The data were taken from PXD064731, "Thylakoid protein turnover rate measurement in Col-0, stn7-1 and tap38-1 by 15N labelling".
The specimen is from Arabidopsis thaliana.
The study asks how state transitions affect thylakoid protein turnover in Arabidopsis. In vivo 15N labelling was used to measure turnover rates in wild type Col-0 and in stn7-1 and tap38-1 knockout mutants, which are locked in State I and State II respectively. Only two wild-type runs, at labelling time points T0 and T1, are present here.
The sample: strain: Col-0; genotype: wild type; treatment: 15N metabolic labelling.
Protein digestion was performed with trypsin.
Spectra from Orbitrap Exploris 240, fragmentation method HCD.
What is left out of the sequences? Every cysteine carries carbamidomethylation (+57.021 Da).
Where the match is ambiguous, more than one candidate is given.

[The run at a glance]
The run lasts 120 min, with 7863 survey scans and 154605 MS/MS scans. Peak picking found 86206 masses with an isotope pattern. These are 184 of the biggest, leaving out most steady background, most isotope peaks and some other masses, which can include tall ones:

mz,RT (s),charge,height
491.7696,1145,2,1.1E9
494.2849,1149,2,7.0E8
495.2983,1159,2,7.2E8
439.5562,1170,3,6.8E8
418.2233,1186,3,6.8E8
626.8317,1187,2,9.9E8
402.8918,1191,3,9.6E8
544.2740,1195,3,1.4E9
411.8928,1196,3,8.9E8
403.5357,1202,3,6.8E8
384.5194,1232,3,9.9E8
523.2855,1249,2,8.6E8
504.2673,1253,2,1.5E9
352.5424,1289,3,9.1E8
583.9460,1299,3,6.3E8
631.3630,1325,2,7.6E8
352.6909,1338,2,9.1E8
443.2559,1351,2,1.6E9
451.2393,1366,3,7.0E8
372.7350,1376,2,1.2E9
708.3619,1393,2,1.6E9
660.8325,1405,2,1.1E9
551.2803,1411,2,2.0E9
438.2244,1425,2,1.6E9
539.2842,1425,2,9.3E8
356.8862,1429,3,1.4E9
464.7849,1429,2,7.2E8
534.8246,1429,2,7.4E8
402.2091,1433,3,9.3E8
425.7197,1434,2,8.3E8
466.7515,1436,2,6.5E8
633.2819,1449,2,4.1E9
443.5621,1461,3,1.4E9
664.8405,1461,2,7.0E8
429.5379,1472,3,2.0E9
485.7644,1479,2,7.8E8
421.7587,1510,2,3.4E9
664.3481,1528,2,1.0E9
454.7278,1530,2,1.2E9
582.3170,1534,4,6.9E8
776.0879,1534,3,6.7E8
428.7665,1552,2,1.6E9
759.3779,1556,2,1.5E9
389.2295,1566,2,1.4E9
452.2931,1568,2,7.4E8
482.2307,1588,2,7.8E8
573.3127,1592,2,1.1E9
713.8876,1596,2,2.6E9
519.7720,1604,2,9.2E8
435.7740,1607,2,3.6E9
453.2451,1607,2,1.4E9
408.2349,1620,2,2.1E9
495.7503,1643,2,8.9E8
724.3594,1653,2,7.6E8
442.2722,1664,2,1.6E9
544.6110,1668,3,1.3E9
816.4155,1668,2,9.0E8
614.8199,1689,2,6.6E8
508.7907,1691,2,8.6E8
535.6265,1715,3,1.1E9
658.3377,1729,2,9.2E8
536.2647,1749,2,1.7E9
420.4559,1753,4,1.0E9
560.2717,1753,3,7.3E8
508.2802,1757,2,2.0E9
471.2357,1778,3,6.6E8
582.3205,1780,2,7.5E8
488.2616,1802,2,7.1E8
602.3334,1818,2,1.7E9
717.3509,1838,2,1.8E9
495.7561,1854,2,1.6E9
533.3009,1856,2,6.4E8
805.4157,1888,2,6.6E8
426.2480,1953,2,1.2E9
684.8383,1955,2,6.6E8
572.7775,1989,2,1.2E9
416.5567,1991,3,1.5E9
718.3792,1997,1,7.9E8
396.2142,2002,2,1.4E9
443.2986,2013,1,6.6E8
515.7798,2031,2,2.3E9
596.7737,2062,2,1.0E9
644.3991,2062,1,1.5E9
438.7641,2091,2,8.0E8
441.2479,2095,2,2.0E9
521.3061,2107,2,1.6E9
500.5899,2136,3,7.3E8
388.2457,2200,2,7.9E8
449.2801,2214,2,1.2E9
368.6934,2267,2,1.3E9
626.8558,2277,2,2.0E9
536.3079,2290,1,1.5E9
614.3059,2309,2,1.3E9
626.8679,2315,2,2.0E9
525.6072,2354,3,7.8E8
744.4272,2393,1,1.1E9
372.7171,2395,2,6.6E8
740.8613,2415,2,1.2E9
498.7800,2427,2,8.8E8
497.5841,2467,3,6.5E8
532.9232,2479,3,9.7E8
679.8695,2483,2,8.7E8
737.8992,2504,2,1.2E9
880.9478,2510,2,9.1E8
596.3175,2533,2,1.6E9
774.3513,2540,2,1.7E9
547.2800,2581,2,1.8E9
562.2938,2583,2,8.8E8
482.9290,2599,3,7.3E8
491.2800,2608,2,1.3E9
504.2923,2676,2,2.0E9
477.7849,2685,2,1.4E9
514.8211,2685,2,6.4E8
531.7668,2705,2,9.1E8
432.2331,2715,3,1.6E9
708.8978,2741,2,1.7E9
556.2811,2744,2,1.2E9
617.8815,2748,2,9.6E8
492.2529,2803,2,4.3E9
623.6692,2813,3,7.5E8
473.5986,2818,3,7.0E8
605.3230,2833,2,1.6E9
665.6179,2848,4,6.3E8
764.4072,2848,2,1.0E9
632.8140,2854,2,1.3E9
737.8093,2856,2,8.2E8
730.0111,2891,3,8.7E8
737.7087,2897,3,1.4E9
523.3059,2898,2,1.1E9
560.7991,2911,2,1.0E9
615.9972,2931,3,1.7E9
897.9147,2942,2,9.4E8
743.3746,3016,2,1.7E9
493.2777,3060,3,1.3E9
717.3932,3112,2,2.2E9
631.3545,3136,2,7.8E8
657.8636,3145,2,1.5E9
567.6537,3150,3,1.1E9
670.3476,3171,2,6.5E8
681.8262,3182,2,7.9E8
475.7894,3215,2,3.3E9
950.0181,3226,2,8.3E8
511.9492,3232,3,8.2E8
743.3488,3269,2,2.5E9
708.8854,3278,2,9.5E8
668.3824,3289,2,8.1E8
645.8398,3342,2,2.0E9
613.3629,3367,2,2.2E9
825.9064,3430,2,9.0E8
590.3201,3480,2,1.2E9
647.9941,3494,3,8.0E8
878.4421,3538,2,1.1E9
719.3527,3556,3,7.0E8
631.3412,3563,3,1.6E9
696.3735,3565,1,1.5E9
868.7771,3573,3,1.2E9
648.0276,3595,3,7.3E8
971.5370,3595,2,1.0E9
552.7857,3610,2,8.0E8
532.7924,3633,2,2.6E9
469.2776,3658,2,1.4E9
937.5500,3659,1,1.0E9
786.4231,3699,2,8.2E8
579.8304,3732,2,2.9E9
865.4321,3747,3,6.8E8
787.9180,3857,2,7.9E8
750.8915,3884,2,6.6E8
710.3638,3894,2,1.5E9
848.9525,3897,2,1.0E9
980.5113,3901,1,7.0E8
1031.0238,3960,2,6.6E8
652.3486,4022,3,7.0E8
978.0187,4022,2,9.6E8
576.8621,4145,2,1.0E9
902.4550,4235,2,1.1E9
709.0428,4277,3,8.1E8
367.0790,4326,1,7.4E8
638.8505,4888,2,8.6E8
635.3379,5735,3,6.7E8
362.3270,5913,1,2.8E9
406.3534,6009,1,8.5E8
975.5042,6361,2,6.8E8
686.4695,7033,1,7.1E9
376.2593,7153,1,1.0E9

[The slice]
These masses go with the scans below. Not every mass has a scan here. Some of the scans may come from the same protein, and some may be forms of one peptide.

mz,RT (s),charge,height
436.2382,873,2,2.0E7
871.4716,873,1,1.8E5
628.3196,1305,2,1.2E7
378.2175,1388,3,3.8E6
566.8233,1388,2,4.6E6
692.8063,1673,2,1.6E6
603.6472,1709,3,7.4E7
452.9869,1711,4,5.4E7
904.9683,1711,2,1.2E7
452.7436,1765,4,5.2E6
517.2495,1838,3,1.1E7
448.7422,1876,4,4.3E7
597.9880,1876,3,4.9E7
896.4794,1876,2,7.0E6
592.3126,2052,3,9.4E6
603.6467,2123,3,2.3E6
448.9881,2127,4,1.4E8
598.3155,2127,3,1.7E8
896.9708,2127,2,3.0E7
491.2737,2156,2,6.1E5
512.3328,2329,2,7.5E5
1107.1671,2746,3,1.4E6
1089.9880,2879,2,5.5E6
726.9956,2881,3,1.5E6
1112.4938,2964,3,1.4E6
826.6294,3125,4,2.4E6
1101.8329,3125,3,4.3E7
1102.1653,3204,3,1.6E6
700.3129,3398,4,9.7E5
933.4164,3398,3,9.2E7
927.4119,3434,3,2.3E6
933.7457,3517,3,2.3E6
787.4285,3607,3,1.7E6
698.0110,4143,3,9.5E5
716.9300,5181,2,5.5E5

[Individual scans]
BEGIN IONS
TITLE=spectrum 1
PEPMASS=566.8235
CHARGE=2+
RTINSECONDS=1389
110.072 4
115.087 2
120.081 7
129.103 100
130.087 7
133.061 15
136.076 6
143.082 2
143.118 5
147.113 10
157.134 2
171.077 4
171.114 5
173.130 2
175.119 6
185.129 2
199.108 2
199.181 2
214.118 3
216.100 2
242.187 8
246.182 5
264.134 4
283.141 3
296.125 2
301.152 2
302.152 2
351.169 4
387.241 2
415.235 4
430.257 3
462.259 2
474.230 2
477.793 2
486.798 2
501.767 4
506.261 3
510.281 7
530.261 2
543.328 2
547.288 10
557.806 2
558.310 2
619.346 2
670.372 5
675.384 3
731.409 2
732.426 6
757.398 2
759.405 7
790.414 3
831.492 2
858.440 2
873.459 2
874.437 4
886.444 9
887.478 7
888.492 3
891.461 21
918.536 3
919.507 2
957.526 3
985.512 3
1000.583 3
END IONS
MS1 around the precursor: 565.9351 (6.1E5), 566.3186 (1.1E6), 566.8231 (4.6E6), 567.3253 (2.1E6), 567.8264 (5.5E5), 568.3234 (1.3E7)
Assignment: IKTDKPFGIN
Confidence: secure
Competing matches: nothing close
Source protein: Photosystem II 10 kDa polypeptide, chloroplastic (PSBR, P27202)
Peaks accounted for:
| m/z | ion |
|---|---|
| 120.081 | immonium F |
| 133.061 | y1 |
| 242.187 | b2 |
| 302.152 | PFG internal |
| 415.235 | PFGI internal |
| 501.767 | y9-NH3++ |
| 510.281 | y9++ |
| 530.261 | y5-NH3 |
| 547.288 | y5 |
| 558.310 | precursor-NH3++ |
| 675.384 | y6 |
| 790.414 | y7 |
| 874.437 | y8-NH3 |
| 891.461 | y8 |
| 1000.583 | b9 |

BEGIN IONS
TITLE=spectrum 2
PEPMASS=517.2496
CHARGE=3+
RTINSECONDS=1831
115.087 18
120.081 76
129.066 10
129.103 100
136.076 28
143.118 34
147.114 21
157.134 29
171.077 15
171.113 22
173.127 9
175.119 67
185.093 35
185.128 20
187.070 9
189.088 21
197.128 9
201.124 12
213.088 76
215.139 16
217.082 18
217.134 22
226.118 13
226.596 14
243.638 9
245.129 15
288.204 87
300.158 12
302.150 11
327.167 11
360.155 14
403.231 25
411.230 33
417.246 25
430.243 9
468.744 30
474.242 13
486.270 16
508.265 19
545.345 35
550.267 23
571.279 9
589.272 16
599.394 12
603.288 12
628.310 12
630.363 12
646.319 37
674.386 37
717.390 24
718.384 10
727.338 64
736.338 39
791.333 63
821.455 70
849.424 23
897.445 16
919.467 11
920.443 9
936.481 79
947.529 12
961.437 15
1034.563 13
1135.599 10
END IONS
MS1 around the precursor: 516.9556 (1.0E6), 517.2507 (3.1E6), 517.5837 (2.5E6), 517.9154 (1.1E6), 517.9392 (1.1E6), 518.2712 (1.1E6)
Assignment: TDKPFGIN[-17.0265]GSM[+15.9949]DLR
Confidence: favoured
Competing matches: nothing close
Source protein: Photosystem II 10 kDa polypeptide, chloroplastic (PSBR, P27202), if the peptide is right
Peaks accounted for:
| m/z | ion |
|---|---|
| 120.081 | immonium F |
| 175.119 | y1 |
| 189.088 | a2 |
| 217.082 | b2 |
| 288.204 | y2 |
| 302.150 | PFG internal |
| 327.167 | b3-H2O |
| 403.231 | y3 |
| 430.243 | KPFG internal |
| 486.270 | y4-CH4SO |
| 550.267 | y4 |
| 603.288 | y11++ |
| 628.310 | b6-H2O |
| 646.319 | b6 |
| 727.338 | y7-CH4SO |
| 791.333 | y7 |
| 897.445 | y9-CH4SO |
| 961.437 | y9 |

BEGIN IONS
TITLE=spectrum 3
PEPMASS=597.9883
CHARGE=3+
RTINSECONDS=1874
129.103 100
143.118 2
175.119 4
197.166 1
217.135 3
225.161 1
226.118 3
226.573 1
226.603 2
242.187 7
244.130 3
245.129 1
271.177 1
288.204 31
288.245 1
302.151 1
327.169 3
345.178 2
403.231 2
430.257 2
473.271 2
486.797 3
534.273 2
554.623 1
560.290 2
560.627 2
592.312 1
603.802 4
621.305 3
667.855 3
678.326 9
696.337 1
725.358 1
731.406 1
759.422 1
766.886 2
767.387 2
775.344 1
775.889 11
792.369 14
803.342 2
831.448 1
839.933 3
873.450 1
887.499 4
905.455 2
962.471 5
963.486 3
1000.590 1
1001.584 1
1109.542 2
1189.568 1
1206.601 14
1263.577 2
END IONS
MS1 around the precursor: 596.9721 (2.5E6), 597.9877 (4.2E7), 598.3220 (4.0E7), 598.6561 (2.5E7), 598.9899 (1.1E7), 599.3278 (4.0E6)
Compared with scan 1, the neutral mass is about 659.31 Da heavier. Shared peaks include that scan's b2 and b9. Shifted by that mass, divided by the ion's charge: scan 1's y1 to 792.369 (y7 here), y5 to 1206.601 (y11 here), y9++ to 839.933 (y15++ here).
Assignment: IKTDKPFGINGSMDLR
Confidence: secure
Competing matches: nothing close
Source protein: Photosystem II 10 kDa polypeptide, chloroplastic (PSBR, P27202)
Peaks accounted for:
| m/z | ion |
|---|---|
| 175.119 | y1 |
| 217.135 | PF-CO internal |
| 225.161 | b2-NH3 |
| 242.187 | b2 |
| 244.130 | DK internal |
| 245.129 | PF internal |
| 271.177 | y2-NH3 |
| 288.204 | y2 |
| 302.151 | y5-H2O++ |
| 327.169 | KTD-H2O internal |
| 345.178 | KTD internal |
| 403.231 | y3 |
| 473.271 | KTDK internal |
| 534.273 | y4 |
| 560.290 | y15+++ |
| 560.627 | y15+++ M+1 |
| 592.312 | precursor-NH3+++ |
| 603.802 | y11++ |
| 621.305 | y5 |
| 667.855 | y12++ |
| 678.326 | y6 |
| 725.358 | y13++ |
| 766.886 | y14-H2O++ |
| 767.387 | y14-H2O++ M+1 |
| 775.344 | y7-NH3 |
| 775.889 | y14++ |
| 792.369 | y7 |
| 839.933 | y15++ |
| 887.499 | b8 |
| 905.455 | y8 |
| 962.471 | y9 |
| 1000.590 | b9 |
| 1109.542 | y10 |
| 1189.568 | y11-NH3 |
| 1206.601 | y11 |

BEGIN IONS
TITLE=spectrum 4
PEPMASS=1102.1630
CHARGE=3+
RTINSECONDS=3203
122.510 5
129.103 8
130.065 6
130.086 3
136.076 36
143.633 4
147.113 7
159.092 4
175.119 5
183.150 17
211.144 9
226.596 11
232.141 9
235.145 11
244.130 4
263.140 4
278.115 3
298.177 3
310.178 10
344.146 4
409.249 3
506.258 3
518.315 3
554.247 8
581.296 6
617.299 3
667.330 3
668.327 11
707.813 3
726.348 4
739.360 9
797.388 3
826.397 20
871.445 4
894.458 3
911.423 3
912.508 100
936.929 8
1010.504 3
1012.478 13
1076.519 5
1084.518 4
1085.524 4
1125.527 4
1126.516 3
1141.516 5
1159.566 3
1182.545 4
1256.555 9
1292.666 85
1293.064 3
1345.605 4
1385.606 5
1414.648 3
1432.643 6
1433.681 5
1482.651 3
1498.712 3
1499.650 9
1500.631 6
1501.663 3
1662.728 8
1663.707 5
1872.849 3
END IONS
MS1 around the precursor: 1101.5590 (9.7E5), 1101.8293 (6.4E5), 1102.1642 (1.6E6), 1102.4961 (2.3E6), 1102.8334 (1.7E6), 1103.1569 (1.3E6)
Assignment: YVDKYGANVDGYSPIYNEN[+0.9840]EWSASGDVYK
Confidence: secure
Competing matches: nothing close
Source protein: Photosystem II 10 kDa polypeptide, chloroplastic (PSBR, P27202)
Peaks accounted for:
| m/z | ion |
|---|---|
| 129.103 | y1-H2O |
| 130.086 | y1-NH3 |
| 136.076 | immonium Y |
| 147.113 | y1 |
| 159.092 | immonium W |
| 235.145 | a2 |
| 263.140 | b2 |
| 298.177 | SPI internal |
| 310.178 | y2 |
| 409.249 | y3 |
| 506.258 | b4 |
| 581.296 | y5 |
| 617.299 | PIYNE internal |
| 668.327 | y6 |
| 707.813 | b13-H2O++ |
| 726.348 | b6 |
| 739.360 | y7 |
| 797.388 | b7 |
| 826.397 | y8 |
| 911.423 | b8 |
| 936.929 | y16++ |
| 1010.504 | b9 |
| 1012.478 | y9 |
| 1125.527 | b10 |
| 1141.516 | y10 |
| 1182.545 | b11 |
| 1256.555 | y11 |
| 1345.605 | b12 |
| 1385.606 | y12 |
| 1414.648 | b13-H2O |
| 1432.643 | b13 |
| 1499.650 | y13 |
| 1872.849 | y16 |

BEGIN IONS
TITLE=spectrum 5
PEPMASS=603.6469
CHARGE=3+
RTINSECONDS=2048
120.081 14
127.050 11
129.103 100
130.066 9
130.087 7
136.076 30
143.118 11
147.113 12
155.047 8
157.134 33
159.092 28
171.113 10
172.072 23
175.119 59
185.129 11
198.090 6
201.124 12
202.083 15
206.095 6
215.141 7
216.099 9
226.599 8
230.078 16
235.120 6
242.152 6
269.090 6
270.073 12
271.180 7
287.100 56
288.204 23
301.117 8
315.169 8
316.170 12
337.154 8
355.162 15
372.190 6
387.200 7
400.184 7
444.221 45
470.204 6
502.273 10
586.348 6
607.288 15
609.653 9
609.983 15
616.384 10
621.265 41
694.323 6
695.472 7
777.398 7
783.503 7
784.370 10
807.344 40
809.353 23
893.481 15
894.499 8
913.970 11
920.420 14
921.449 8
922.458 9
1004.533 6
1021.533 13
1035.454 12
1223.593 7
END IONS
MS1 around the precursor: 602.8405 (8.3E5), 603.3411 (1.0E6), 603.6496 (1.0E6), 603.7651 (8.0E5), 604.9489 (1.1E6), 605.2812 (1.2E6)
Relative to scan 3, the neutral mass is about 16.98 Da heavier. Recurring here: that scan's y1 and y2. Shifted by that mass, divided by the ion's charge: that scan's y7 to 809.353, y11 to 1223.593, y14++ to 784.370.
Assignment: IKTDKPFGIN[+0.9840]GSM[+15.9949]DLR
Confidence: uncertain
Competing matches: nothing close
Source protein: Photosystem II 10 kDa polypeptide, chloroplastic (PSBR, P27202), if the peptide is right
Peaks accounted for:
| m/z | ion |
|---|---|
| 120.081 | immonium F |
| 175.119 | y1 |
| 271.180 | y2-NH3 |
| 288.204 | y2 |
| 586.348 | b5 |
| 694.323 | y6 |
| 784.370 | y14++ |
| 809.353 | y7 |
| 1223.593 | y11 |

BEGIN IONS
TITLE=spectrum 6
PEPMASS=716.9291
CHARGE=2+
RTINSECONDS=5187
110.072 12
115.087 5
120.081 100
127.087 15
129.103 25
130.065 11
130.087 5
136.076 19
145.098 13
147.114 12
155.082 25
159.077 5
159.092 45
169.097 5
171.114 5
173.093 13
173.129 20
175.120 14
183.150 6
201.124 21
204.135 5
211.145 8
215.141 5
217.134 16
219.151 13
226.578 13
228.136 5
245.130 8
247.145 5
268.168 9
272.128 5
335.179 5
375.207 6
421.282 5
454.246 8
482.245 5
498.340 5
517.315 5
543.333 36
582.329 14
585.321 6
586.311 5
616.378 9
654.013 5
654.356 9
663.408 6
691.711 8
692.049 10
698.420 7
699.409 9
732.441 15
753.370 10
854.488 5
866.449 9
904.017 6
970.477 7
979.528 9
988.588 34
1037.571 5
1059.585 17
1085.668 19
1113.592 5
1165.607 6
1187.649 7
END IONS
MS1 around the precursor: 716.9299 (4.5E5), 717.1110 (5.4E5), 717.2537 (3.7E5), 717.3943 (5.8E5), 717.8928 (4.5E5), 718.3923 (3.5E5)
Assignment: SLFPPLILELYK
Confidence: probable
Competing matches: nothing close
Source protein: hypothetical protein (At4g01995, A0A654FL43)
Peaks accounted for:
| m/z | ion |
|---|---|
| 120.081 | immonium F |
| 129.103 | y1-H2O |
| 130.087 | y1-NH3 |
| 136.076 | immonium Y |
| 147.114 | y1 |
| 173.129 | a2 |
| 201.124 | b2 |
| 421.282 | PPLI internal |
| 543.333 | y9++ |
| 663.408 | PPLILE internal |
| 988.588 | y8 |
| 1085.668 | y9 |

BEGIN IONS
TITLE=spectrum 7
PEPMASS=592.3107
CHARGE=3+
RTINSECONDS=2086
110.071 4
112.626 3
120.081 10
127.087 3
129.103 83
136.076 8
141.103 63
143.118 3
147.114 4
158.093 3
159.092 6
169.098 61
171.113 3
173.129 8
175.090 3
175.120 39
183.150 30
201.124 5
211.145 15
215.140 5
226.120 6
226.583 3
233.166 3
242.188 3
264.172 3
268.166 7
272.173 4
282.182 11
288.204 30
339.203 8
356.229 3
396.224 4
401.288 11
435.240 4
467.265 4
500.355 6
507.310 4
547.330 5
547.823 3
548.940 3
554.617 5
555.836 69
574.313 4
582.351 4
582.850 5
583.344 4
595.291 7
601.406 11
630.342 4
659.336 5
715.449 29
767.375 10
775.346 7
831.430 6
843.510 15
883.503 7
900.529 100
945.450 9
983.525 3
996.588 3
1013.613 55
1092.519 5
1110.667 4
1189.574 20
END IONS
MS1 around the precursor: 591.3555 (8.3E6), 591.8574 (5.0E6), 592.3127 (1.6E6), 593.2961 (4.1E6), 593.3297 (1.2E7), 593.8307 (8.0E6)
Relative to scan 3, the neutral mass is about 17.03 Da lighter. The peaks in common include scan 3's b2, y1 and y2. Moved by the same mass, divided by the ion's charge: scan 3's y7 to 775.346, y9 to 945.450, y10 to 1092.519, y11 to 1189.574, y11++ to 595.291.
Assignment: IKTDKPFGIN[-17.0265]GSMDLR
Confidence: favoured
Competing matches: nothing close
Source protein: Photosystem II 10 kDa polypeptide, chloroplastic (PSBR, P27202), if the peptide is right
Peaks accounted for:
| m/z | ion |
|---|---|
| 120.081 | immonium F |
| 158.093 | y1-NH3 |
| 175.120 | y1 |
| 242.188 | b2 |
| 288.204 | y2 |
| 554.617 | y15+++ |
| 595.291 | y11++ |
| 659.336 | y12++ |
| 767.375 | y14++ |
| 775.346 | y7 |
| 831.430 | y15++ |
| 945.450 | y9 |
| 1092.519 | y10 |
| 1189.574 | y11 |

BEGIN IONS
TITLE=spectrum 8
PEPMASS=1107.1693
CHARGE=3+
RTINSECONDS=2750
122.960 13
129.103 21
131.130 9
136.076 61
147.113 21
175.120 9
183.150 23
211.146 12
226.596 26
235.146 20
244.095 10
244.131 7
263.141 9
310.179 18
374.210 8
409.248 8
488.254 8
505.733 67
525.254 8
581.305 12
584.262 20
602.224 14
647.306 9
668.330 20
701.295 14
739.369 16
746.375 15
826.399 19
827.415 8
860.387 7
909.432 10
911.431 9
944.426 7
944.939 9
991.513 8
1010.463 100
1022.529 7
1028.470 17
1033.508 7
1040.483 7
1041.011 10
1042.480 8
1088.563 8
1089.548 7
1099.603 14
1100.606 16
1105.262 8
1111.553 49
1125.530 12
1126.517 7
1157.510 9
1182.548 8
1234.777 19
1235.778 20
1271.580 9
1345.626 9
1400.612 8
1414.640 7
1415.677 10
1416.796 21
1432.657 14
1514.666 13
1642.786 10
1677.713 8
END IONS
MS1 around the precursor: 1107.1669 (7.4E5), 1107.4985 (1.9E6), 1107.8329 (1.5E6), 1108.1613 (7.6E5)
Compared with scan 4, this peptide measures about 15.02 Da heavier. Recurring here: that scan's b13, y1, y2, y3, y5, y6, y7 and y8. Moved by the same mass, divided by the ion's charge: scan 4's y11 to 1271.580, y12 to 1400.612, y13 to 1514.666, y16++ to 944.426.
Assignment: YVDKYGANVDGYSPIYNENEW[+15.9949]SASGDVYK
Confidence: probable
Competing matches: nothing close
Source protein: Photosystem II 10 kDa polypeptide, chloroplastic (PSBR, P27202)
Peaks accounted for:
| m/z | ion |
|---|---|
| 129.103 | y1-H2O |
| 136.076 | immonium Y |
| 147.113 | y1 |
| 183.150 | PI-CO internal |
| 211.146 | PI internal |
| 235.146 | a2 |
| 244.095 | NE internal |
| 244.131 | DK internal |
| 263.141 | b2 |
| 310.179 | y2 |
| 374.210 | PIY internal |
| 409.248 | y3 |
| 488.254 | b4-H2O |
| 505.733 | y9-H2O++ |
| 581.305 | y5 |
| 668.330 | y6 |
| 739.369 | y7 |
| 826.399 | y8 |
| 911.431 | b8 |
| 944.426 | y16++ |
| 1010.463 | y9-H2O |
| 1028.470 | y9 |
| 1125.530 | b10 |
| 1157.510 | y10 |
| 1182.548 | b11 |
| 1271.580 | y11 |
| 1345.626 | b12 |
| 1400.612 | y12 |
| 1414.640 | b13-H2O |
| 1432.657 | b13 |
| 1514.666 | y13 |
| 1642.786 | b15 |
| 1677.713 | y14 |

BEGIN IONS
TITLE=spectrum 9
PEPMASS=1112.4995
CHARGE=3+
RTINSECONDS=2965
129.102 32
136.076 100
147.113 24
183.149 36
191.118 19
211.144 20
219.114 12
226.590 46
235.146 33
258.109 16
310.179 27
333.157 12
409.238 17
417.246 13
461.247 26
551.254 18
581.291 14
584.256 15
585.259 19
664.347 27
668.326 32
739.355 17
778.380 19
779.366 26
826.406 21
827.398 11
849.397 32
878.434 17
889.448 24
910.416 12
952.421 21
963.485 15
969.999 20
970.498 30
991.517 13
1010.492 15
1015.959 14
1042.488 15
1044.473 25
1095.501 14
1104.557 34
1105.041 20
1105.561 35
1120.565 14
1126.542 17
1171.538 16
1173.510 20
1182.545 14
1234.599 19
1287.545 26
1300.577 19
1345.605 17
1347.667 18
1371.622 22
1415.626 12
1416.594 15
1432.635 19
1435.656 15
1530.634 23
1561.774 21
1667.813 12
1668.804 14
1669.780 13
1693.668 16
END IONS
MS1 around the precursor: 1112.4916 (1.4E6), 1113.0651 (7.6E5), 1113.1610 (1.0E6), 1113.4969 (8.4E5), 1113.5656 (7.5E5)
Against scan 8, this peptide measures about 15.99 Da heavier. Recurring here: that scan's b13, y1, y2, y3, y5, y6, y7 and y8. Shifted by that mass: scan 8's y9 to 1044.473, y10 to 1173.510, y11 to 1287.545, y12 to 1416.594, y13 to 1530.634.
Assignment: YVDKYGANVDGYSPIYNENEW[+31.9898]SASGDVYK
Confidence: probable
Competing matches: nothing close
Source protein: Photosystem II 10 kDa polypeptide, chloroplastic (PSBR, P27202)
Peaks accounted for:
| m/z | ion |
|---|---|
| 129.102 | y1-H2O |
| 136.076 | immonium Y |
| 147.113 | y1 |
| 235.146 | a2 |
| 310.179 | y2 |
| 409.238 | y3 |
| 581.291 | y5 |
| 668.326 | y6 |
| 739.355 | y7 |
| 779.366 | b7-H2O |
| 826.406 | y8 |
| 952.421 | y16++ |
| 1010.492 | b9 |
| 1015.959 | b18-H2O++ |
| 1044.473 | y9 |
| 1173.510 | y10 |
| 1182.545 | b11 |
| 1287.545 | y11 |
| 1345.605 | b12 |
| 1415.626 | y25++ |
| 1416.594 | y12 |
| 1432.635 | b13 |
| 1530.634 | y13 |
| 1693.668 | y14 |

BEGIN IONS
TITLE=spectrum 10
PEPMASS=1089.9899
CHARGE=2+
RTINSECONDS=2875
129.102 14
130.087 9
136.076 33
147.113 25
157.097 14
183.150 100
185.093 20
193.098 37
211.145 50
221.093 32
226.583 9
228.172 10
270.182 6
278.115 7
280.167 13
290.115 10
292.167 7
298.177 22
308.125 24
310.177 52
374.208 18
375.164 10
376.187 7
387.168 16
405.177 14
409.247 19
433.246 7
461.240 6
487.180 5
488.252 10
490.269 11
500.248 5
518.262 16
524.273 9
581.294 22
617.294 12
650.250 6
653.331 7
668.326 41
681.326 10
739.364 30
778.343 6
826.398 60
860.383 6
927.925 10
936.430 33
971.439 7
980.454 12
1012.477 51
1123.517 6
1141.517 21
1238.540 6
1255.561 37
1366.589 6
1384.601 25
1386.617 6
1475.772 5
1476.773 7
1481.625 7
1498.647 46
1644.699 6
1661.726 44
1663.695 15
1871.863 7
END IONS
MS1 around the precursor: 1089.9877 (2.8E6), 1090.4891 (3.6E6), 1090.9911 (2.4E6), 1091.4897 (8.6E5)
Relative to scan 4, this peptide measures about 1125.50 Da lighter. Shared peaks include scan 4's y2, y3, y5, y6, y7, y8, y9 and y10.
Assignment: GYSPIYNENEWSASGDVYK
Confidence: secure
Competing matches: nothing close
Source protein: Photosystem II 10 kDa polypeptide, chloroplastic (PSBR, P27202)
Peaks accounted for:
| m/z | ion |
|---|---|
| 129.102 | y1-H2O |
| 130.087 | y1-NH3 |
| 136.076 | immonium Y |
| 147.113 | y1 |
| 157.097 | SP-CO internal |
| 183.150 | PI-CO internal |
| 185.093 | SP internal |
| 193.098 | a2 |
| 211.145 | PI internal |
| 221.093 | b2 |
| 278.115 | YN internal |
| 280.167 | SPI-H2O internal |
| 290.115 | b3-H2O |
| 292.167 | y2-H2O |
| 298.177 | SPI internal |
| 308.125 | b3 |
| 310.177 | y2 |
| 374.208 | PIY internal |
| 387.168 | b4-H2O |
| 405.177 | b4 |
| 409.247 | y3 |
| 461.240 | YSPI internal |
| 487.180 | NENE internal |
| 488.252 | PIYN internal |
| 490.269 | a5 |
| 500.248 | b5-H2O |
| 518.262 | b5 |
| 524.273 | y4 |
| 581.294 | y5 |
| 617.294 | PIYNE internal |
| 653.331 | a6 |
| 668.326 | y6 |
| 681.326 | b6 |
| 739.364 | y7 |
| 778.343 | b7-NH3 |
| 826.398 | y8 |
| 936.430 | y16++ |
| 971.439 | y17-NH3++ |
| 1012.477 | y9 |
| 1123.517 | y10-H2O |
| 1141.517 | y10 |
| 1238.540 | y11-NH3 |
| 1255.561 | y11 |
| 1366.589 | y12-H2O |
| 1384.601 | y12 |
| 1481.625 | y13-NH3 |
| 1498.647 | y13 |
| 1644.699 | y14-NH3 |
| 1661.726 | y14 |
| 1871.863 | y16 |

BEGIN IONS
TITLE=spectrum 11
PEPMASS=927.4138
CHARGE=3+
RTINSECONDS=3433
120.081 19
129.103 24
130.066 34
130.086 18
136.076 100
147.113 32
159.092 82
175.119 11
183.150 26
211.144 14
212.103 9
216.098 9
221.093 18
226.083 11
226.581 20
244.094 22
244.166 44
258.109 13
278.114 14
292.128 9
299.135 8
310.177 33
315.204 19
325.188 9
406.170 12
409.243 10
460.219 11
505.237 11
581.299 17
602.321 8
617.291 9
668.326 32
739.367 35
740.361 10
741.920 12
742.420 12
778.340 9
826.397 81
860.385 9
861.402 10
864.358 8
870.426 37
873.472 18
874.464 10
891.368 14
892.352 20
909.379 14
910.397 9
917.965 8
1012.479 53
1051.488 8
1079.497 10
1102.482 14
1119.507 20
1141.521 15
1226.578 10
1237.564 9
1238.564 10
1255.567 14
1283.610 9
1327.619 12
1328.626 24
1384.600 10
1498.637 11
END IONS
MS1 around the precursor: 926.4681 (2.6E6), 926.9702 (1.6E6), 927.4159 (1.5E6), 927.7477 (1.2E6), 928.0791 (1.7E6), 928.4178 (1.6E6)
Relative to scan 10, this peptide measures about 601.25 Da heavier. The peaks in common include scan 10's y6, y7, y8, y9, y10, y11, y12 and y13. Moved by the same mass: that scan's b3 to 909.379 (b9 here), b5 to 1119.507 (b11 here).
Assignment: YGANVD[-18.0106]GYSPIYNENEWSASGDVYK
Confidence: favoured
Competing matches: YGANVDGYS[-18.0106]PIYNENEWSASGDVYK (outside chance)
Localization is not certain.
Source protein: Photosystem II 10 kDa polypeptide, chloroplastic (PSBR, P27202)
Fragments explained for the first candidate:
| m/z | ion |
|---|---|
| 129.103 | y1-H2O |
| 130.086 | y1-NH3 |
| 136.076 | immonium Y |
| 147.113 | y1 |
| 159.092 | immonium W |
| 183.150 | PI-CO internal |
| 211.144 | PI internal |
| 216.098 | ASG internal |
| 221.093 | b2 |
| 226.083 | NE-H2O internal |
| 244.094 | NE internal |
| 278.114 | YN internal |
| 292.128 | b3 |
| 310.177 | y2 |
| 406.170 | b4 |
| 409.243 | y3 |
| 505.237 | b5 |
| 581.299 | y5 |
| 617.291 | PIYNE internal |
| 668.326 | y6 |
| 739.367 | y7 |
| 826.397 | y8 |
| 891.368 | b9-H2O |
| 892.352 | b9-NH3 |
| 909.379 | b9 |
| 1012.479 | y9 |
| 1102.482 | b11-NH3 |
| 1119.507 | b11 |
| 1141.521 | y10 |
| 1237.564 | y11-H2O |
| 1238.564 | y11-H2O M+1 |
| 1255.567 | y11 |
| 1384.600 | y12 |
| 1498.637 | y13 |

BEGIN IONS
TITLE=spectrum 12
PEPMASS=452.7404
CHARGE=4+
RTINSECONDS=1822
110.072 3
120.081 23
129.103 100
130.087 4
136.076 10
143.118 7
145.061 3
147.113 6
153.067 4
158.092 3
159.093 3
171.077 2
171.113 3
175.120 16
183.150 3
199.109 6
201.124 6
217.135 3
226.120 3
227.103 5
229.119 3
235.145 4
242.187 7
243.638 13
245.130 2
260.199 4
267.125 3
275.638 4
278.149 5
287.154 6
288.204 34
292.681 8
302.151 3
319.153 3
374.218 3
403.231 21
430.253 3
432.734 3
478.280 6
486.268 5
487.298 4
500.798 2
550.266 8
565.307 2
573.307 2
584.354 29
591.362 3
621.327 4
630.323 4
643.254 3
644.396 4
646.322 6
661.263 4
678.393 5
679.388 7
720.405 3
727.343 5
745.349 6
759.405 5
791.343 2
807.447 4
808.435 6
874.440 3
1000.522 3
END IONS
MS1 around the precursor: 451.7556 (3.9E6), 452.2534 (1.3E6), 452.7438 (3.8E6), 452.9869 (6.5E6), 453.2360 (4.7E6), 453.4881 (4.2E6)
Relative to scan 3, this peptide measures about 15.99 Da heavier. Recurring here: that scan's b2, y1, y2 and y3. Moved by the same mass: scan 3's y4 to 550.266.
Assignment: IKTDKPFGINGSM[+15.9949]DLR
Confidence: probable
Competing matches: nothing close
Source protein: Photosystem II 10 kDa polypeptide, chloroplastic (PSBR, P27202)
Peaks accounted for:
| m/z | ion |
|---|---|
| 120.081 | immonium F |
| 158.092 | y1-NH3 |
| 175.120 | y1 |
| 242.187 | b2 |
| 243.638 | y4-CH4SO++ |
| 267.125 | y4-NH3++ |
| 275.638 | y4++ |
| 287.154 | y5-CH4SO++ |
| 288.204 | y2 |
| 302.151 | PFG internal |
| 319.153 | y5++ |
| 403.231 | y3 |
| 486.268 | y4-CH4SO |
| 500.798 | b9++ |
| 550.266 | y4 |
| 621.327 | b12-NH3++ |
| 630.323 | y6-CH4SO |
| 791.343 | y7-NH3 |

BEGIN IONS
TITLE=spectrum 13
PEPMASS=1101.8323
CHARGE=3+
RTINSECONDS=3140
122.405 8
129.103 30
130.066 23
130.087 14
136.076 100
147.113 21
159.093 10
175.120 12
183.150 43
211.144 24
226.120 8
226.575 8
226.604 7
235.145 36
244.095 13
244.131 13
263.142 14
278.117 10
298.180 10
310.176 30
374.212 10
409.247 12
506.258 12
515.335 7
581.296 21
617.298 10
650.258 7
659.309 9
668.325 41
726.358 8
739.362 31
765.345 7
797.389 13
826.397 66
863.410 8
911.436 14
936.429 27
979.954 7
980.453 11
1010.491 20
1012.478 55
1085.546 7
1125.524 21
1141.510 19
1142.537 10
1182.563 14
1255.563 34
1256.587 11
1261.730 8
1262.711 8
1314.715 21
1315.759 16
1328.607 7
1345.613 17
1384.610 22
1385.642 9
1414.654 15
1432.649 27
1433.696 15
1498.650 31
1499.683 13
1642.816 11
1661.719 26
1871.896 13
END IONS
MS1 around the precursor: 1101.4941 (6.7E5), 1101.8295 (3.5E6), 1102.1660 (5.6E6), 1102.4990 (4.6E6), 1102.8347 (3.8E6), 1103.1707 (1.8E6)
Against scan 4, the neutral mass is about 0.99 Da lighter. Recurring here: that scan's y2, y3, y5, y6, y7, y8, y9 and y10. Shifted by that mass, divided by the ion's charge: that scan's y11 to 1255.563, y12 to 1384.610, y13 to 1498.650, y16++ to 936.429.
Assignment: YVDKYGANVDGYSPIYNENEWSASGDVYK
Confidence: secure
Competing matches: nothing close
Source protein: Photosystem II 10 kDa polypeptide, chloroplastic (PSBR, P27202)
Peaks accounted for:
| m/z | ion |
|---|---|
| 129.103 | y1-H2O |
| 130.087 | y1-NH3 |
| 136.076 | immonium Y |
| 147.113 | y1 |
| 159.093 | immonium W |
| 183.150 | PI-CO internal |
| 211.144 | PI internal |
| 235.145 | a2 |
| 244.095 | NE internal |
| 244.131 | DK internal |
| 263.142 | b2 |
| 278.117 | YN internal |
| 298.180 | SPI internal |
| 310.176 | y2 |
| 374.212 | PIY internal |
| 409.247 | y3 |
| 506.258 | b4 |
| 581.296 | y5 |
| 617.298 | PIYNE internal |
| 668.325 | y6 |
| 726.358 | b6 |
| 739.362 | y7 |
| 765.345 | b14++ |
| 797.389 | b7 |
| 826.397 | y8 |
| 911.436 | b8 |
| 936.429 | y16++ |
| 979.954 | y17++ |
| 980.453 | y17++ M+1 |
| 1010.491 | b9 |
| 1012.478 | y9 |
| 1125.524 | b10 |
| 1141.510 | y10 |
| 1182.563 | b11 |
| 1255.563 | y11 |
| 1345.613 | b12 |
| 1384.610 | y12 |
| 1414.654 | b13-H2O |
| 1432.649 | b13 |
| 1498.650 | y13 |
| 1661.719 | y14 |

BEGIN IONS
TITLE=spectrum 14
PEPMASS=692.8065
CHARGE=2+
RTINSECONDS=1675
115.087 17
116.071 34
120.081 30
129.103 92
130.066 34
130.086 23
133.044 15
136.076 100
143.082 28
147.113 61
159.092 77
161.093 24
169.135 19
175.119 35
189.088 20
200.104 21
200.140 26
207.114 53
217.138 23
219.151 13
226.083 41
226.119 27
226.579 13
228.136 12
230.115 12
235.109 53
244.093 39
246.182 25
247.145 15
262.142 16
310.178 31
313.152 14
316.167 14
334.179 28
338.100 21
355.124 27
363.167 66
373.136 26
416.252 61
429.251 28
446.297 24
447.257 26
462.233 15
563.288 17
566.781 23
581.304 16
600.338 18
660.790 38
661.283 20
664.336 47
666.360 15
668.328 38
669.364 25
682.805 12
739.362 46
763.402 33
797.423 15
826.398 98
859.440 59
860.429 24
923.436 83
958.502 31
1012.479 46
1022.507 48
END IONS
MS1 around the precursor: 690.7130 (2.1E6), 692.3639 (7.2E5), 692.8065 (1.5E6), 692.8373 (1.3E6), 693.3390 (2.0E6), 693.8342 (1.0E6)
Against scan 10, the neutral mass is about 794.37 Da lighter. The peaks in common include that scan's y1, y2, y6, y7, y8 and y9.
Assignment: ENEWSASGDVYK
Confidence: secure
Competing matches: nothing close
Source protein: Photosystem II 10 kDa polypeptide, chloroplastic (PSBR, P27202)
Peaks accounted for:
| m/z | ion |
|---|---|
| 129.103 | y1-H2O |
| 130.086 | y1-NH3 |
| 136.076 | immonium Y |
| 147.113 | y1 |
| 159.092 | immonium W |
| 226.083 | b2-H2O |
| 244.093 | b2 |
| 310.178 | y2 |
| 355.124 | b3-H2O |
| 373.136 | b3 |
| 563.288 | y5-H2O |
| 668.328 | y6 |
| 739.362 | y7 |
| 826.398 | y8 |
| 1012.479 | y9 |

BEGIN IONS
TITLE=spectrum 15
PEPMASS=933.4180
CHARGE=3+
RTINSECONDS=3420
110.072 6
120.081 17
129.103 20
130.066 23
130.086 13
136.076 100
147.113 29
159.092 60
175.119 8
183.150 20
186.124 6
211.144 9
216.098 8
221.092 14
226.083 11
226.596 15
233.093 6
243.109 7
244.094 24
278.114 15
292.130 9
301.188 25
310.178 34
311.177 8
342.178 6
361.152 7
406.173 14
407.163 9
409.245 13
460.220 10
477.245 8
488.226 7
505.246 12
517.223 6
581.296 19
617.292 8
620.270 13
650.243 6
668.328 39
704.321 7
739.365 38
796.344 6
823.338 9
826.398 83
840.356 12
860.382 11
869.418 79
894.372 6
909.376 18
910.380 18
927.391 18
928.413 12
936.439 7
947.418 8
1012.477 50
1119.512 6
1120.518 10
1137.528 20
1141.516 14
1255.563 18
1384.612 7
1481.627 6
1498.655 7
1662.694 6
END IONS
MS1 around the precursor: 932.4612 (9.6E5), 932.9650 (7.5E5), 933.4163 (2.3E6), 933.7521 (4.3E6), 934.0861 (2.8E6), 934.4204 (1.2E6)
Relative to scan 13, the neutral mass is about 505.24 Da lighter. The peaks in common include scan 13's y7, y8, y9, y10, y11, y12, y13 and y16++. Shifted by that mass: scan 13's b9 to 505.246 (b5 here), b10 to 620.270 (b6 here), b12 to 840.356 (b8 here), b13 to 927.391 (b9 here).
Assignment: YGANVDGYSPIYNENEWSASGDVYK
Confidence: secure
Competing matches: nothing close
Source protein: Photosystem II 10 kDa polypeptide, chloroplastic (PSBR, P27202)
Peaks accounted for:
| m/z | ion |
|---|---|
| 129.103 | y1-H2O |
| 130.086 | y1-NH3 |
| 136.076 | immonium Y |
| 147.113 | y1 |
| 159.092 | immonium W |
| 183.150 | PI-CO internal |
| 211.144 | PI internal |
| 216.098 | ASG internal |
| 221.092 | b2 |
| 226.083 | NE-H2O internal |
| 243.109 | GAN internal |
| 244.094 | NE internal |
| 278.114 | YN internal |
| 292.130 | b3 |
| 310.178 | y2 |
| 342.178 | GANV internal |
| 406.173 | b4 |
| 409.245 | y3 |
| 477.245 | a5 |
| 505.246 | b5 |
| 581.296 | y5 |
| 617.292 | PIYNE internal |
| 620.270 | b6 |
| 668.328 | y6 |
| 739.365 | y7 |
| 823.338 | b8-NH3 |
| 826.398 | y8 |
| 840.356 | b8 |
| 909.376 | b9-H2O |
| 910.380 | b9-H2O M+1 |
| 927.391 | b9 |
| 936.439 | y16++ |
| 1012.477 | y9 |
| 1119.512 | b11-H2O |
| 1137.528 | b11 |
| 1141.516 | y10 |
| 1255.563 | y11 |
| 1384.612 | y12 |
| 1481.627 | y13-NH3 |
| 1498.655 | y13 |

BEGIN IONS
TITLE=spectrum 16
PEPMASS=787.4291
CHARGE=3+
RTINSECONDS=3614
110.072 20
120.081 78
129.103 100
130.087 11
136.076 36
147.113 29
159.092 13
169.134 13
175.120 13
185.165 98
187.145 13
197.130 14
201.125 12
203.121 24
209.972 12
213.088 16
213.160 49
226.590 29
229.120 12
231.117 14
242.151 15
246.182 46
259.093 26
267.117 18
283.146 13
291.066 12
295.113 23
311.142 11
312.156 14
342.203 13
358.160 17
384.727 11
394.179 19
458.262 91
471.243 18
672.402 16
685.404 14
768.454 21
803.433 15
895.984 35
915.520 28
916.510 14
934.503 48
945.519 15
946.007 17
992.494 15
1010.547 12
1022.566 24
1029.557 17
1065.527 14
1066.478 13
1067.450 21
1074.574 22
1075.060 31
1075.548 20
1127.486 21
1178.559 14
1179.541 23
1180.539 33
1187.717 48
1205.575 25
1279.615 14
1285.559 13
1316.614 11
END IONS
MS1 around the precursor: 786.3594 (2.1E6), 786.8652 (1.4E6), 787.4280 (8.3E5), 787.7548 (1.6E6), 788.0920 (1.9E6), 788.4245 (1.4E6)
Assignment: LVEEVGSDSEKPGYVGLIELVK
Confidence: probable
Competing matches: nothing close
Source protein: hypothetical protein (At4g01995, A0A654FL43)
Peaks accounted for:
| m/z | ion |
|---|---|
| 129.103 | y1-H2O |
| 130.087 | y1-NH3 |
| 136.076 | immonium Y |
| 147.113 | y1 |
| 185.165 | a2 |
| 213.160 | b2 |
| 246.182 | y2 |
| 342.203 | b3 |
| 358.160 | VEE internal |
| 471.243 | b4 |
| 895.984 | y17++ |
| 945.519 | y18++ |
| 992.494 | b19-H2O++ |
| 1187.717 | y11 |

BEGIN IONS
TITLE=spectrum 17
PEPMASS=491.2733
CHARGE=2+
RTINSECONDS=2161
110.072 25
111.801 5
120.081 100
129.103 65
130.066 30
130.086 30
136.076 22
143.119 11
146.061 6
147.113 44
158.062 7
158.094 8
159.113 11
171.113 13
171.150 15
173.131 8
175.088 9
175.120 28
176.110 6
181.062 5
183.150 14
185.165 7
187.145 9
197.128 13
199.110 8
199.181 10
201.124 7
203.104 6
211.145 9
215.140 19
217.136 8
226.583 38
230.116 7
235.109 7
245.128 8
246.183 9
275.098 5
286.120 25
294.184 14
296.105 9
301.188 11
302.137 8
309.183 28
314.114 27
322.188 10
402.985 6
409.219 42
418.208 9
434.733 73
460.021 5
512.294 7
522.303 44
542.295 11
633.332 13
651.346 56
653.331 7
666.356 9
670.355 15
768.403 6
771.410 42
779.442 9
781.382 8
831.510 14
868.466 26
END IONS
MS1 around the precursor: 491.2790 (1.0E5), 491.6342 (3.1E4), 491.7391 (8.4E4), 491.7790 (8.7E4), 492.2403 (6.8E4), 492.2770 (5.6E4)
Assignment: LPTQTFFK
Confidence: secure
Competing matches: nothing close
Source protein: hypothetical protein (At4g01995, A0A654FL43)
Peaks accounted for:
| m/z | ion |
|---|---|
| 120.081 | immonium F |
| 129.103 | y1-H2O |
| 130.086 | y1-NH3 |
| 147.113 | y1 |
| 183.150 | a2 |
| 211.145 | b2 |
| 294.184 | y2 |
| 434.733 | y7++ |
| 542.295 | y4 |
| 653.331 | y5-NH3 |
| 670.355 | y5 |
| 771.410 | y6 |
| 868.466 | y7 |

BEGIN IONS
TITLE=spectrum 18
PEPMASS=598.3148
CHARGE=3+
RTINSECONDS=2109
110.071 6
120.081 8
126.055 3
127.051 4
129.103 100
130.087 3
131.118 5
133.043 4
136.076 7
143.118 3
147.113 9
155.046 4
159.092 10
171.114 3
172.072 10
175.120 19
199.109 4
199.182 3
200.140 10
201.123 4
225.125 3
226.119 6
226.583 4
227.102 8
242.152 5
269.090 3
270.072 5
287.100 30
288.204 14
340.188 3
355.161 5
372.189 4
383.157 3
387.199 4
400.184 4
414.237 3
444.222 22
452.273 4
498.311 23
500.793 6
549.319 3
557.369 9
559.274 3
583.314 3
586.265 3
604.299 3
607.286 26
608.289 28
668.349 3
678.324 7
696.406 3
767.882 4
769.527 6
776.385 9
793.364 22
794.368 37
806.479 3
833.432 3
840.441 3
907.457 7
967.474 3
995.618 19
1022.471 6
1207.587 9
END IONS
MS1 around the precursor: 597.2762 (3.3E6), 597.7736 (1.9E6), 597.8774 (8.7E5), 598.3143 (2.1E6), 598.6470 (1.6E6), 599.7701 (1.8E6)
Relative to scan 3, this peptide measures about 0.98 Da heavier. Recurring here: that scan's y1, y2 and y6. Shifted by that mass, divided by the ion's charge: that scan's y7 to 793.364, y11 to 1207.587, y11++ to 604.299, y12++ to 668.349, y14++ to 776.385.
Assignment: IKTDKPFGIN[+0.9840]GSMDLR
Confidence: secure
Competing matches: nothing close
Source protein: Photosystem II 10 kDa polypeptide, chloroplastic (PSBR, P27202)
Peaks accounted for:
| m/z | ion |
|---|---|
| 120.081 | immonium F |
| 175.120 | y1 |
| 288.204 | y2 |
| 500.793 | b9++ |
| 604.299 | y11++ |
| 668.349 | y12++ |
| 678.324 | y6 |
| 767.882 | y14-NH3++ |
| 776.385 | y14++ |
| 793.364 | y7 |
| 840.441 | y15++ |
| 1207.587 | y11 |

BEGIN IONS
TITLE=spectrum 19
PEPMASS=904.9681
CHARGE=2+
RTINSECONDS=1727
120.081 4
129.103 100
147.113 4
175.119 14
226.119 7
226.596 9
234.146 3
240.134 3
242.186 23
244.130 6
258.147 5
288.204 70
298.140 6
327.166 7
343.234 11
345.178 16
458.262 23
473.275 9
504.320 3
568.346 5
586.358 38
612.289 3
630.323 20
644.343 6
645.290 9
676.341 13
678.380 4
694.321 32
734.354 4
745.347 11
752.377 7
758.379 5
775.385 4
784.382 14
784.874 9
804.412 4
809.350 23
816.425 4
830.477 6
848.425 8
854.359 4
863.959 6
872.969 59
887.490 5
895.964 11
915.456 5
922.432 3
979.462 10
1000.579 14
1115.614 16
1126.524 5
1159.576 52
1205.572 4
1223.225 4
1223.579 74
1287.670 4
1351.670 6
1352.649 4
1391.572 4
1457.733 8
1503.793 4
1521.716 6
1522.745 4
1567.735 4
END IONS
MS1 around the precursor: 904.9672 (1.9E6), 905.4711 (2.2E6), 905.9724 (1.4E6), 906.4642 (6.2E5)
Relative to scan 12, this peptide measures about 0.99 Da heavier. Recurring here: that scan's b2, y1 and y2.
Assignment: IKTDKPFGIN[+0.9840]GSM[+15.9949]DLR
Confidence: secure
Competing matches: nothing close
Source protein: Photosystem II 10 kDa polypeptide, chloroplastic (PSBR, P27202)
Peaks accounted for:
| m/z | ion |
|---|---|
| 120.081 | immonium F |
| 175.119 | y1 |
| 242.186 | b2 |
| 244.130 | DK internal |
| 288.204 | y2 |
| 327.166 | KTD-H2O internal |
| 343.234 | b3 |
| 345.178 | KTD internal |
| 458.262 | b4 |
| 473.275 | KTDK internal |
| 568.346 | b5-H2O |
| 586.358 | b5 |
| 612.289 | y11++ |
| 630.323 | y6-CH4SO |
| 644.343 | y12-CH4SO++ |
| 676.341 | y12++ |
| 694.321 | y6 |
| 745.347 | y7-CH4SO |
| 752.377 | y14-CH4SO++ |
| 775.385 | y14-H2O++ |
| 784.382 | y14++ |
| 809.350 | y7 |
| 816.425 | y15-CH4SO++ |
| 830.477 | b7 |
| 848.425 | y15++ |
| 872.969 | precursor-CH4SO++ |
| 887.490 | b8 |
| 895.964 | precursor-H2O++ |
| 915.456 | y9-CH4SO |
| 922.432 | y8 |
| 979.462 | y9 |
| 1000.579 | b9 |
| 1115.614 | b10 |
| 1126.524 | y10 |
| 1159.576 | y11-CH4SO |
| 1205.572 | y11-H2O |
| 1223.579 | y11 |
| 1287.670 | y12-CH4SO |
| 1351.670 | y12 |
| 1457.733 | b14-CH4SO |
| 1521.716 | b14 |
| 1567.735 | y14 |

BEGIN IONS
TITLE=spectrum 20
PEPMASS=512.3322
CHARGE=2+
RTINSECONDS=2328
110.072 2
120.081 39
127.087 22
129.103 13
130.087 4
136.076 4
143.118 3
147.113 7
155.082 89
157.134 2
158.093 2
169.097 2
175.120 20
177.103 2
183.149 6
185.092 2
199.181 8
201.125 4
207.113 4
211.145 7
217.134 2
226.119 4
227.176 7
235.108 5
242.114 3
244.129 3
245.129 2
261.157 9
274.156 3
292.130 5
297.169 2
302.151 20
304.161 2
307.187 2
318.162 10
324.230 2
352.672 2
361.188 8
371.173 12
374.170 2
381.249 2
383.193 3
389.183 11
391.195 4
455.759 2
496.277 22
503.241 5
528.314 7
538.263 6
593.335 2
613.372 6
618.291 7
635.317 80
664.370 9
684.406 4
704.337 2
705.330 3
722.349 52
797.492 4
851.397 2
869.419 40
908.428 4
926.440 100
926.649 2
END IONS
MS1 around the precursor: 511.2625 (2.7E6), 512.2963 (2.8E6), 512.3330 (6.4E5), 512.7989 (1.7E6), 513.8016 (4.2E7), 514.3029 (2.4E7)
Assignment: LLIAPIAQGK
Confidence: outside chance
Competing matches: nothing close
Source protein: hypothetical protein (At4g01995, A0A654FL43), if the peptide is right
Peaks accounted for:
| m/z | ion |
|---|---|
| 129.103 | y1-H2O |
| 130.087 | y1-NH3 |
| 147.113 | y1 |
| 199.181 | a2 |
| 227.176 | b2 |
| 307.187 | y6++ |
| 613.372 | y6 |
| 684.406 | y7 |
| 797.492 | y8 |

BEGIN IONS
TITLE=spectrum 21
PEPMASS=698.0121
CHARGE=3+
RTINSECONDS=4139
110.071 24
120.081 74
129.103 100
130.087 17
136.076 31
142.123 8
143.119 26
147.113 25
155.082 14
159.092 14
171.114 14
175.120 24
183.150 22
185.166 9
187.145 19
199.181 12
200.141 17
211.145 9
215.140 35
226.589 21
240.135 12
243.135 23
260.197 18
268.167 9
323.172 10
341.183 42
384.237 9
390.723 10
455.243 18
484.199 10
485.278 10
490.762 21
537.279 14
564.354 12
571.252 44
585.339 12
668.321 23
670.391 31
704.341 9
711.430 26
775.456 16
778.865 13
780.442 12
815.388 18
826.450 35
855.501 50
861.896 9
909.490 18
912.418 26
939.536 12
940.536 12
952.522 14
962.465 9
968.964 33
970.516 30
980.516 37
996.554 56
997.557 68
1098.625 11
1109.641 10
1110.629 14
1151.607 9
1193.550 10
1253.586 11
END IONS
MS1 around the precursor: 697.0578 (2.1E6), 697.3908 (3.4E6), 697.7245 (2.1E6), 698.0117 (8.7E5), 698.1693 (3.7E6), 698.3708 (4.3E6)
Assignment: LEYKPGPLDDFFMQSFR as its M+2 isotope
Confidence: probable
Competing matches: nothing close
Source protein: hypothetical protein (At4g01995, A0A654FL43)
Peaks accounted for:
| m/z | ion |
|---|---|
| 120.081 | immonium F |
| 136.076 | immonium Y |
| 175.120 | y1 |
| 215.140 | a2 |
| 243.135 | b2 |
| 537.279 | y4 |
| 668.321 | y5 |
| 778.865 | y13++ |
| 815.388 | y6 |
| 962.465 | y7 |

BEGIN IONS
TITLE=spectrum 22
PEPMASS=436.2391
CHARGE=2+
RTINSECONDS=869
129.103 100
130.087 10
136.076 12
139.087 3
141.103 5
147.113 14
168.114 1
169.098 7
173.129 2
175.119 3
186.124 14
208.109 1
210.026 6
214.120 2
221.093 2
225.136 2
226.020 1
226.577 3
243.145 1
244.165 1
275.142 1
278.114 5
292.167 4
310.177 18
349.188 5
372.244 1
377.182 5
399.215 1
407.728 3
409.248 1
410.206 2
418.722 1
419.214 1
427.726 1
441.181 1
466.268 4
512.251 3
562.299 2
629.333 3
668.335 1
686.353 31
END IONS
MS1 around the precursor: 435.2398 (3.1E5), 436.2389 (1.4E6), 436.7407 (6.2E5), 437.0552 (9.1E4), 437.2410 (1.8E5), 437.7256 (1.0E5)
Assignment: GKGYGVYK
Confidence: secure
Competing matches: nothing close
Source protein: Photosystem II 10 kDa polypeptide, chloroplastic (PSBR, P27202)
Peaks accounted for:
| m/z | ion |
|---|---|
| 129.103 | y1-H2O |
| 130.087 | y1-NH3 |
| 136.076 | immonium Y |
| 147.113 | y1 |
| 168.114 | b2-H2O |
| 169.098 | b2-NH3 |
| 186.124 | b2 |
| 221.093 | GY internal |
| 225.136 | b3-H2O |
| 243.145 | b3 |
| 278.114 | GYG internal |
| 292.167 | y2-H2O |
| 310.177 | y2 |
| 349.188 | KGY internal |
| 377.182 | GYGV internal |
| 399.215 | y7-NH3++ |
| 407.728 | y7++ |
| 409.248 | y3 |
| 427.726 | precursor-NH3++ |
| 466.268 | y4 |
| 562.299 | b6 |
| 629.333 | y5 |
| 686.353 | y6 |

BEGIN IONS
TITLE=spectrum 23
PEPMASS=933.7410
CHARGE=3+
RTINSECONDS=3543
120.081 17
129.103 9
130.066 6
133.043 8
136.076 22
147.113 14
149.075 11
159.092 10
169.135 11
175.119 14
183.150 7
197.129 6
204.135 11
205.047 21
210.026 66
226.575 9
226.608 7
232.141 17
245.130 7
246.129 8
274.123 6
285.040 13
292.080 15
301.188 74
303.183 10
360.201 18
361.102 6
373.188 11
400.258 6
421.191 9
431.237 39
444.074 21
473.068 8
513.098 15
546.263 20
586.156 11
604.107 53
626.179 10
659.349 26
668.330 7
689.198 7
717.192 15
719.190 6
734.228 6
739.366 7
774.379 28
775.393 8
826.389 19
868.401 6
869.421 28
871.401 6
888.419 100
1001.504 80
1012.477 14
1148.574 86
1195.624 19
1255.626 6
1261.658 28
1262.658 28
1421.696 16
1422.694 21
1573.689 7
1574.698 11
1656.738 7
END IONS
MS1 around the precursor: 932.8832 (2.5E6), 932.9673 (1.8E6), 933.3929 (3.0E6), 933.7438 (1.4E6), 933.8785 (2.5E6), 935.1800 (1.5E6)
Assignment: YGANVDGYSPIYN[+0.9840]ENEWSASGDVYK
Confidence: outside chance
Competing matches: YGANVDGYSPIYNEN[+0.9840]EWSASGDVYK (outside chance); YGAN[+0.9840]VDGYSPIYNENEWSASGDVYK (outside chance)
Localization is not certain.
Source protein: Photosystem II 10 kDa polypeptide, chloroplastic (PSBR, P27202), if the peptide is right
Fragments explained for the first candidate:
| m/z | ion |
|---|---|
| 129.103 | y1-H2O |
| 136.076 | immonium Y |
| 147.113 | y1 |
| 159.092 | immonium W |
| 274.123 | b3-H2O |
| 668.330 | y6 |
| 739.366 | y7 |
| 826.389 | y8 |
| 1012.477 | y9 |

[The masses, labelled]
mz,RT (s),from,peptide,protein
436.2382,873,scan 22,GKGYGVYK,PSBR
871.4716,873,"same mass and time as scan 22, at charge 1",GKGYGVYK,PSBR
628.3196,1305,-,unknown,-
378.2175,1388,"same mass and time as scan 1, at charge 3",IKTDKPFGIN,PSBR
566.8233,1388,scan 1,IKTDKPFGIN,PSBR
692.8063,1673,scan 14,ENEWSASGDVYK,PSBR
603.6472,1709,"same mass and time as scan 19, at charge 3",IKTDKPFGIN[+0.9840]GSM[+15.9949]DLR,PSBR
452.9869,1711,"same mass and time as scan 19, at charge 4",IKTDKPFGIN[+0.9840]GSM[+15.9949]DLR,PSBR
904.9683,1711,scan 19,IKTDKPFGIN[+0.9840]GSM[+15.9949]DLR,PSBR
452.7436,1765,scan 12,IKTDKPFGINGSM[+15.9949]DLR,PSBR
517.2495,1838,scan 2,TDKPFGIN[-17.0265]GSM[+15.9949]DLR (uncertain),"PSBR, if the peptide is right"
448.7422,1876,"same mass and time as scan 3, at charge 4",IKTDKPFGINGSMDLR,PSBR
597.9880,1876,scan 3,IKTDKPFGINGSMDLR,PSBR
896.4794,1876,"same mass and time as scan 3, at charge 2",IKTDKPFGINGSMDLR,PSBR
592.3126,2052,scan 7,IKTDKPFGIN[-17.0265]GSMDLR (uncertain),"PSBR, if the peptide is right"
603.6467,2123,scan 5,IKTDKPFGIN[+0.9840]GSM[+15.9949]DLR (uncertain),"PSBR, if the peptide is right"
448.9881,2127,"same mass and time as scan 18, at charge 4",IKTDKPFGIN[+0.9840]GSMDLR,PSBR
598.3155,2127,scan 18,IKTDKPFGIN[+0.9840]GSMDLR,PSBR
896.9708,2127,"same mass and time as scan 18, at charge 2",IKTDKPFGIN[+0.9840]GSMDLR,PSBR
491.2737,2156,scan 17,LPTQTFFK,hypothetical protein (A0A654FL43)
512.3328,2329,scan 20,LLIAPIAQGK (only a guess),"hypothetical protein (A0A654FL43), if the peptide is right"
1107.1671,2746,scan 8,YVDKYGANVDGYSPIYNENEW[+15.9949]SASGDVYK,PSBR
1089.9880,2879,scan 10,GYSPIYNENEWSASGDVYK,PSBR
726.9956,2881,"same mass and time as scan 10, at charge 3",GYSPIYNENEWSASGDVYK,PSBR
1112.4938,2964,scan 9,YVDKYGANVDGYSPIYNENEW[+31.9898]SASGDVYK,PSBR
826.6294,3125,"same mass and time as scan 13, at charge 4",YVDKYGANVDGYSPIYNENEWSASGDVYK,PSBR
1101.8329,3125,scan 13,YVDKYGANVDGYSPIYNENEWSASGDVYK,PSBR
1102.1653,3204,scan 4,YVDKYGANVDGYSPIYNEN[+0.9840]EWSASGDVYK,PSBR
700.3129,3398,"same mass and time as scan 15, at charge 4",YGANVDGYSPIYNENEWSASGDVYK,PSBR
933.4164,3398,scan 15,YGANVDGYSPIYNENEWSASGDVYK,PSBR
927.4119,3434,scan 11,YGANVD[-18.0106]GYSPIYNENEWSASGDVYK (site uncertain),PSBR
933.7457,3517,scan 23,YGANVDGYSPIYN[+0.9840]ENEWSASGDVYK (only a guess),"PSBR, if the peptide is right"
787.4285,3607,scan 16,LVEEVGSDSEKPGYVGLIELVK,hypothetical protein (A0A654FL43)
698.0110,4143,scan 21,LEYKPGPLDDFFMQSFR as its M+2 isotope,hypothetical protein (A0A654FL43)
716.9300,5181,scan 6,SLFPPLILELYK,hypothetical protein (A0A654FL43)

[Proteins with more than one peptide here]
- Scans 1, 3, 4, 8, 9, 10, 11, 12, 13, 14, 15, 18, 19 and 22: 7 peptides of Photosystem II 10 kDa polypeptide, chloroplastic (PSBR, P27202). These scans cover residues 47-62 and 72-108 of its 140 residues. Scans 2, 5, 7 and 23 may belong here too.
- Scans 6, 16, 17 and 21: 4 peptides of hypothetical protein (At4g01995, A0A654FL43). These scans cover residues 50-66, 69-90, 112-123 and 194-201 of its 258 residues. Scan 20 may belong here too.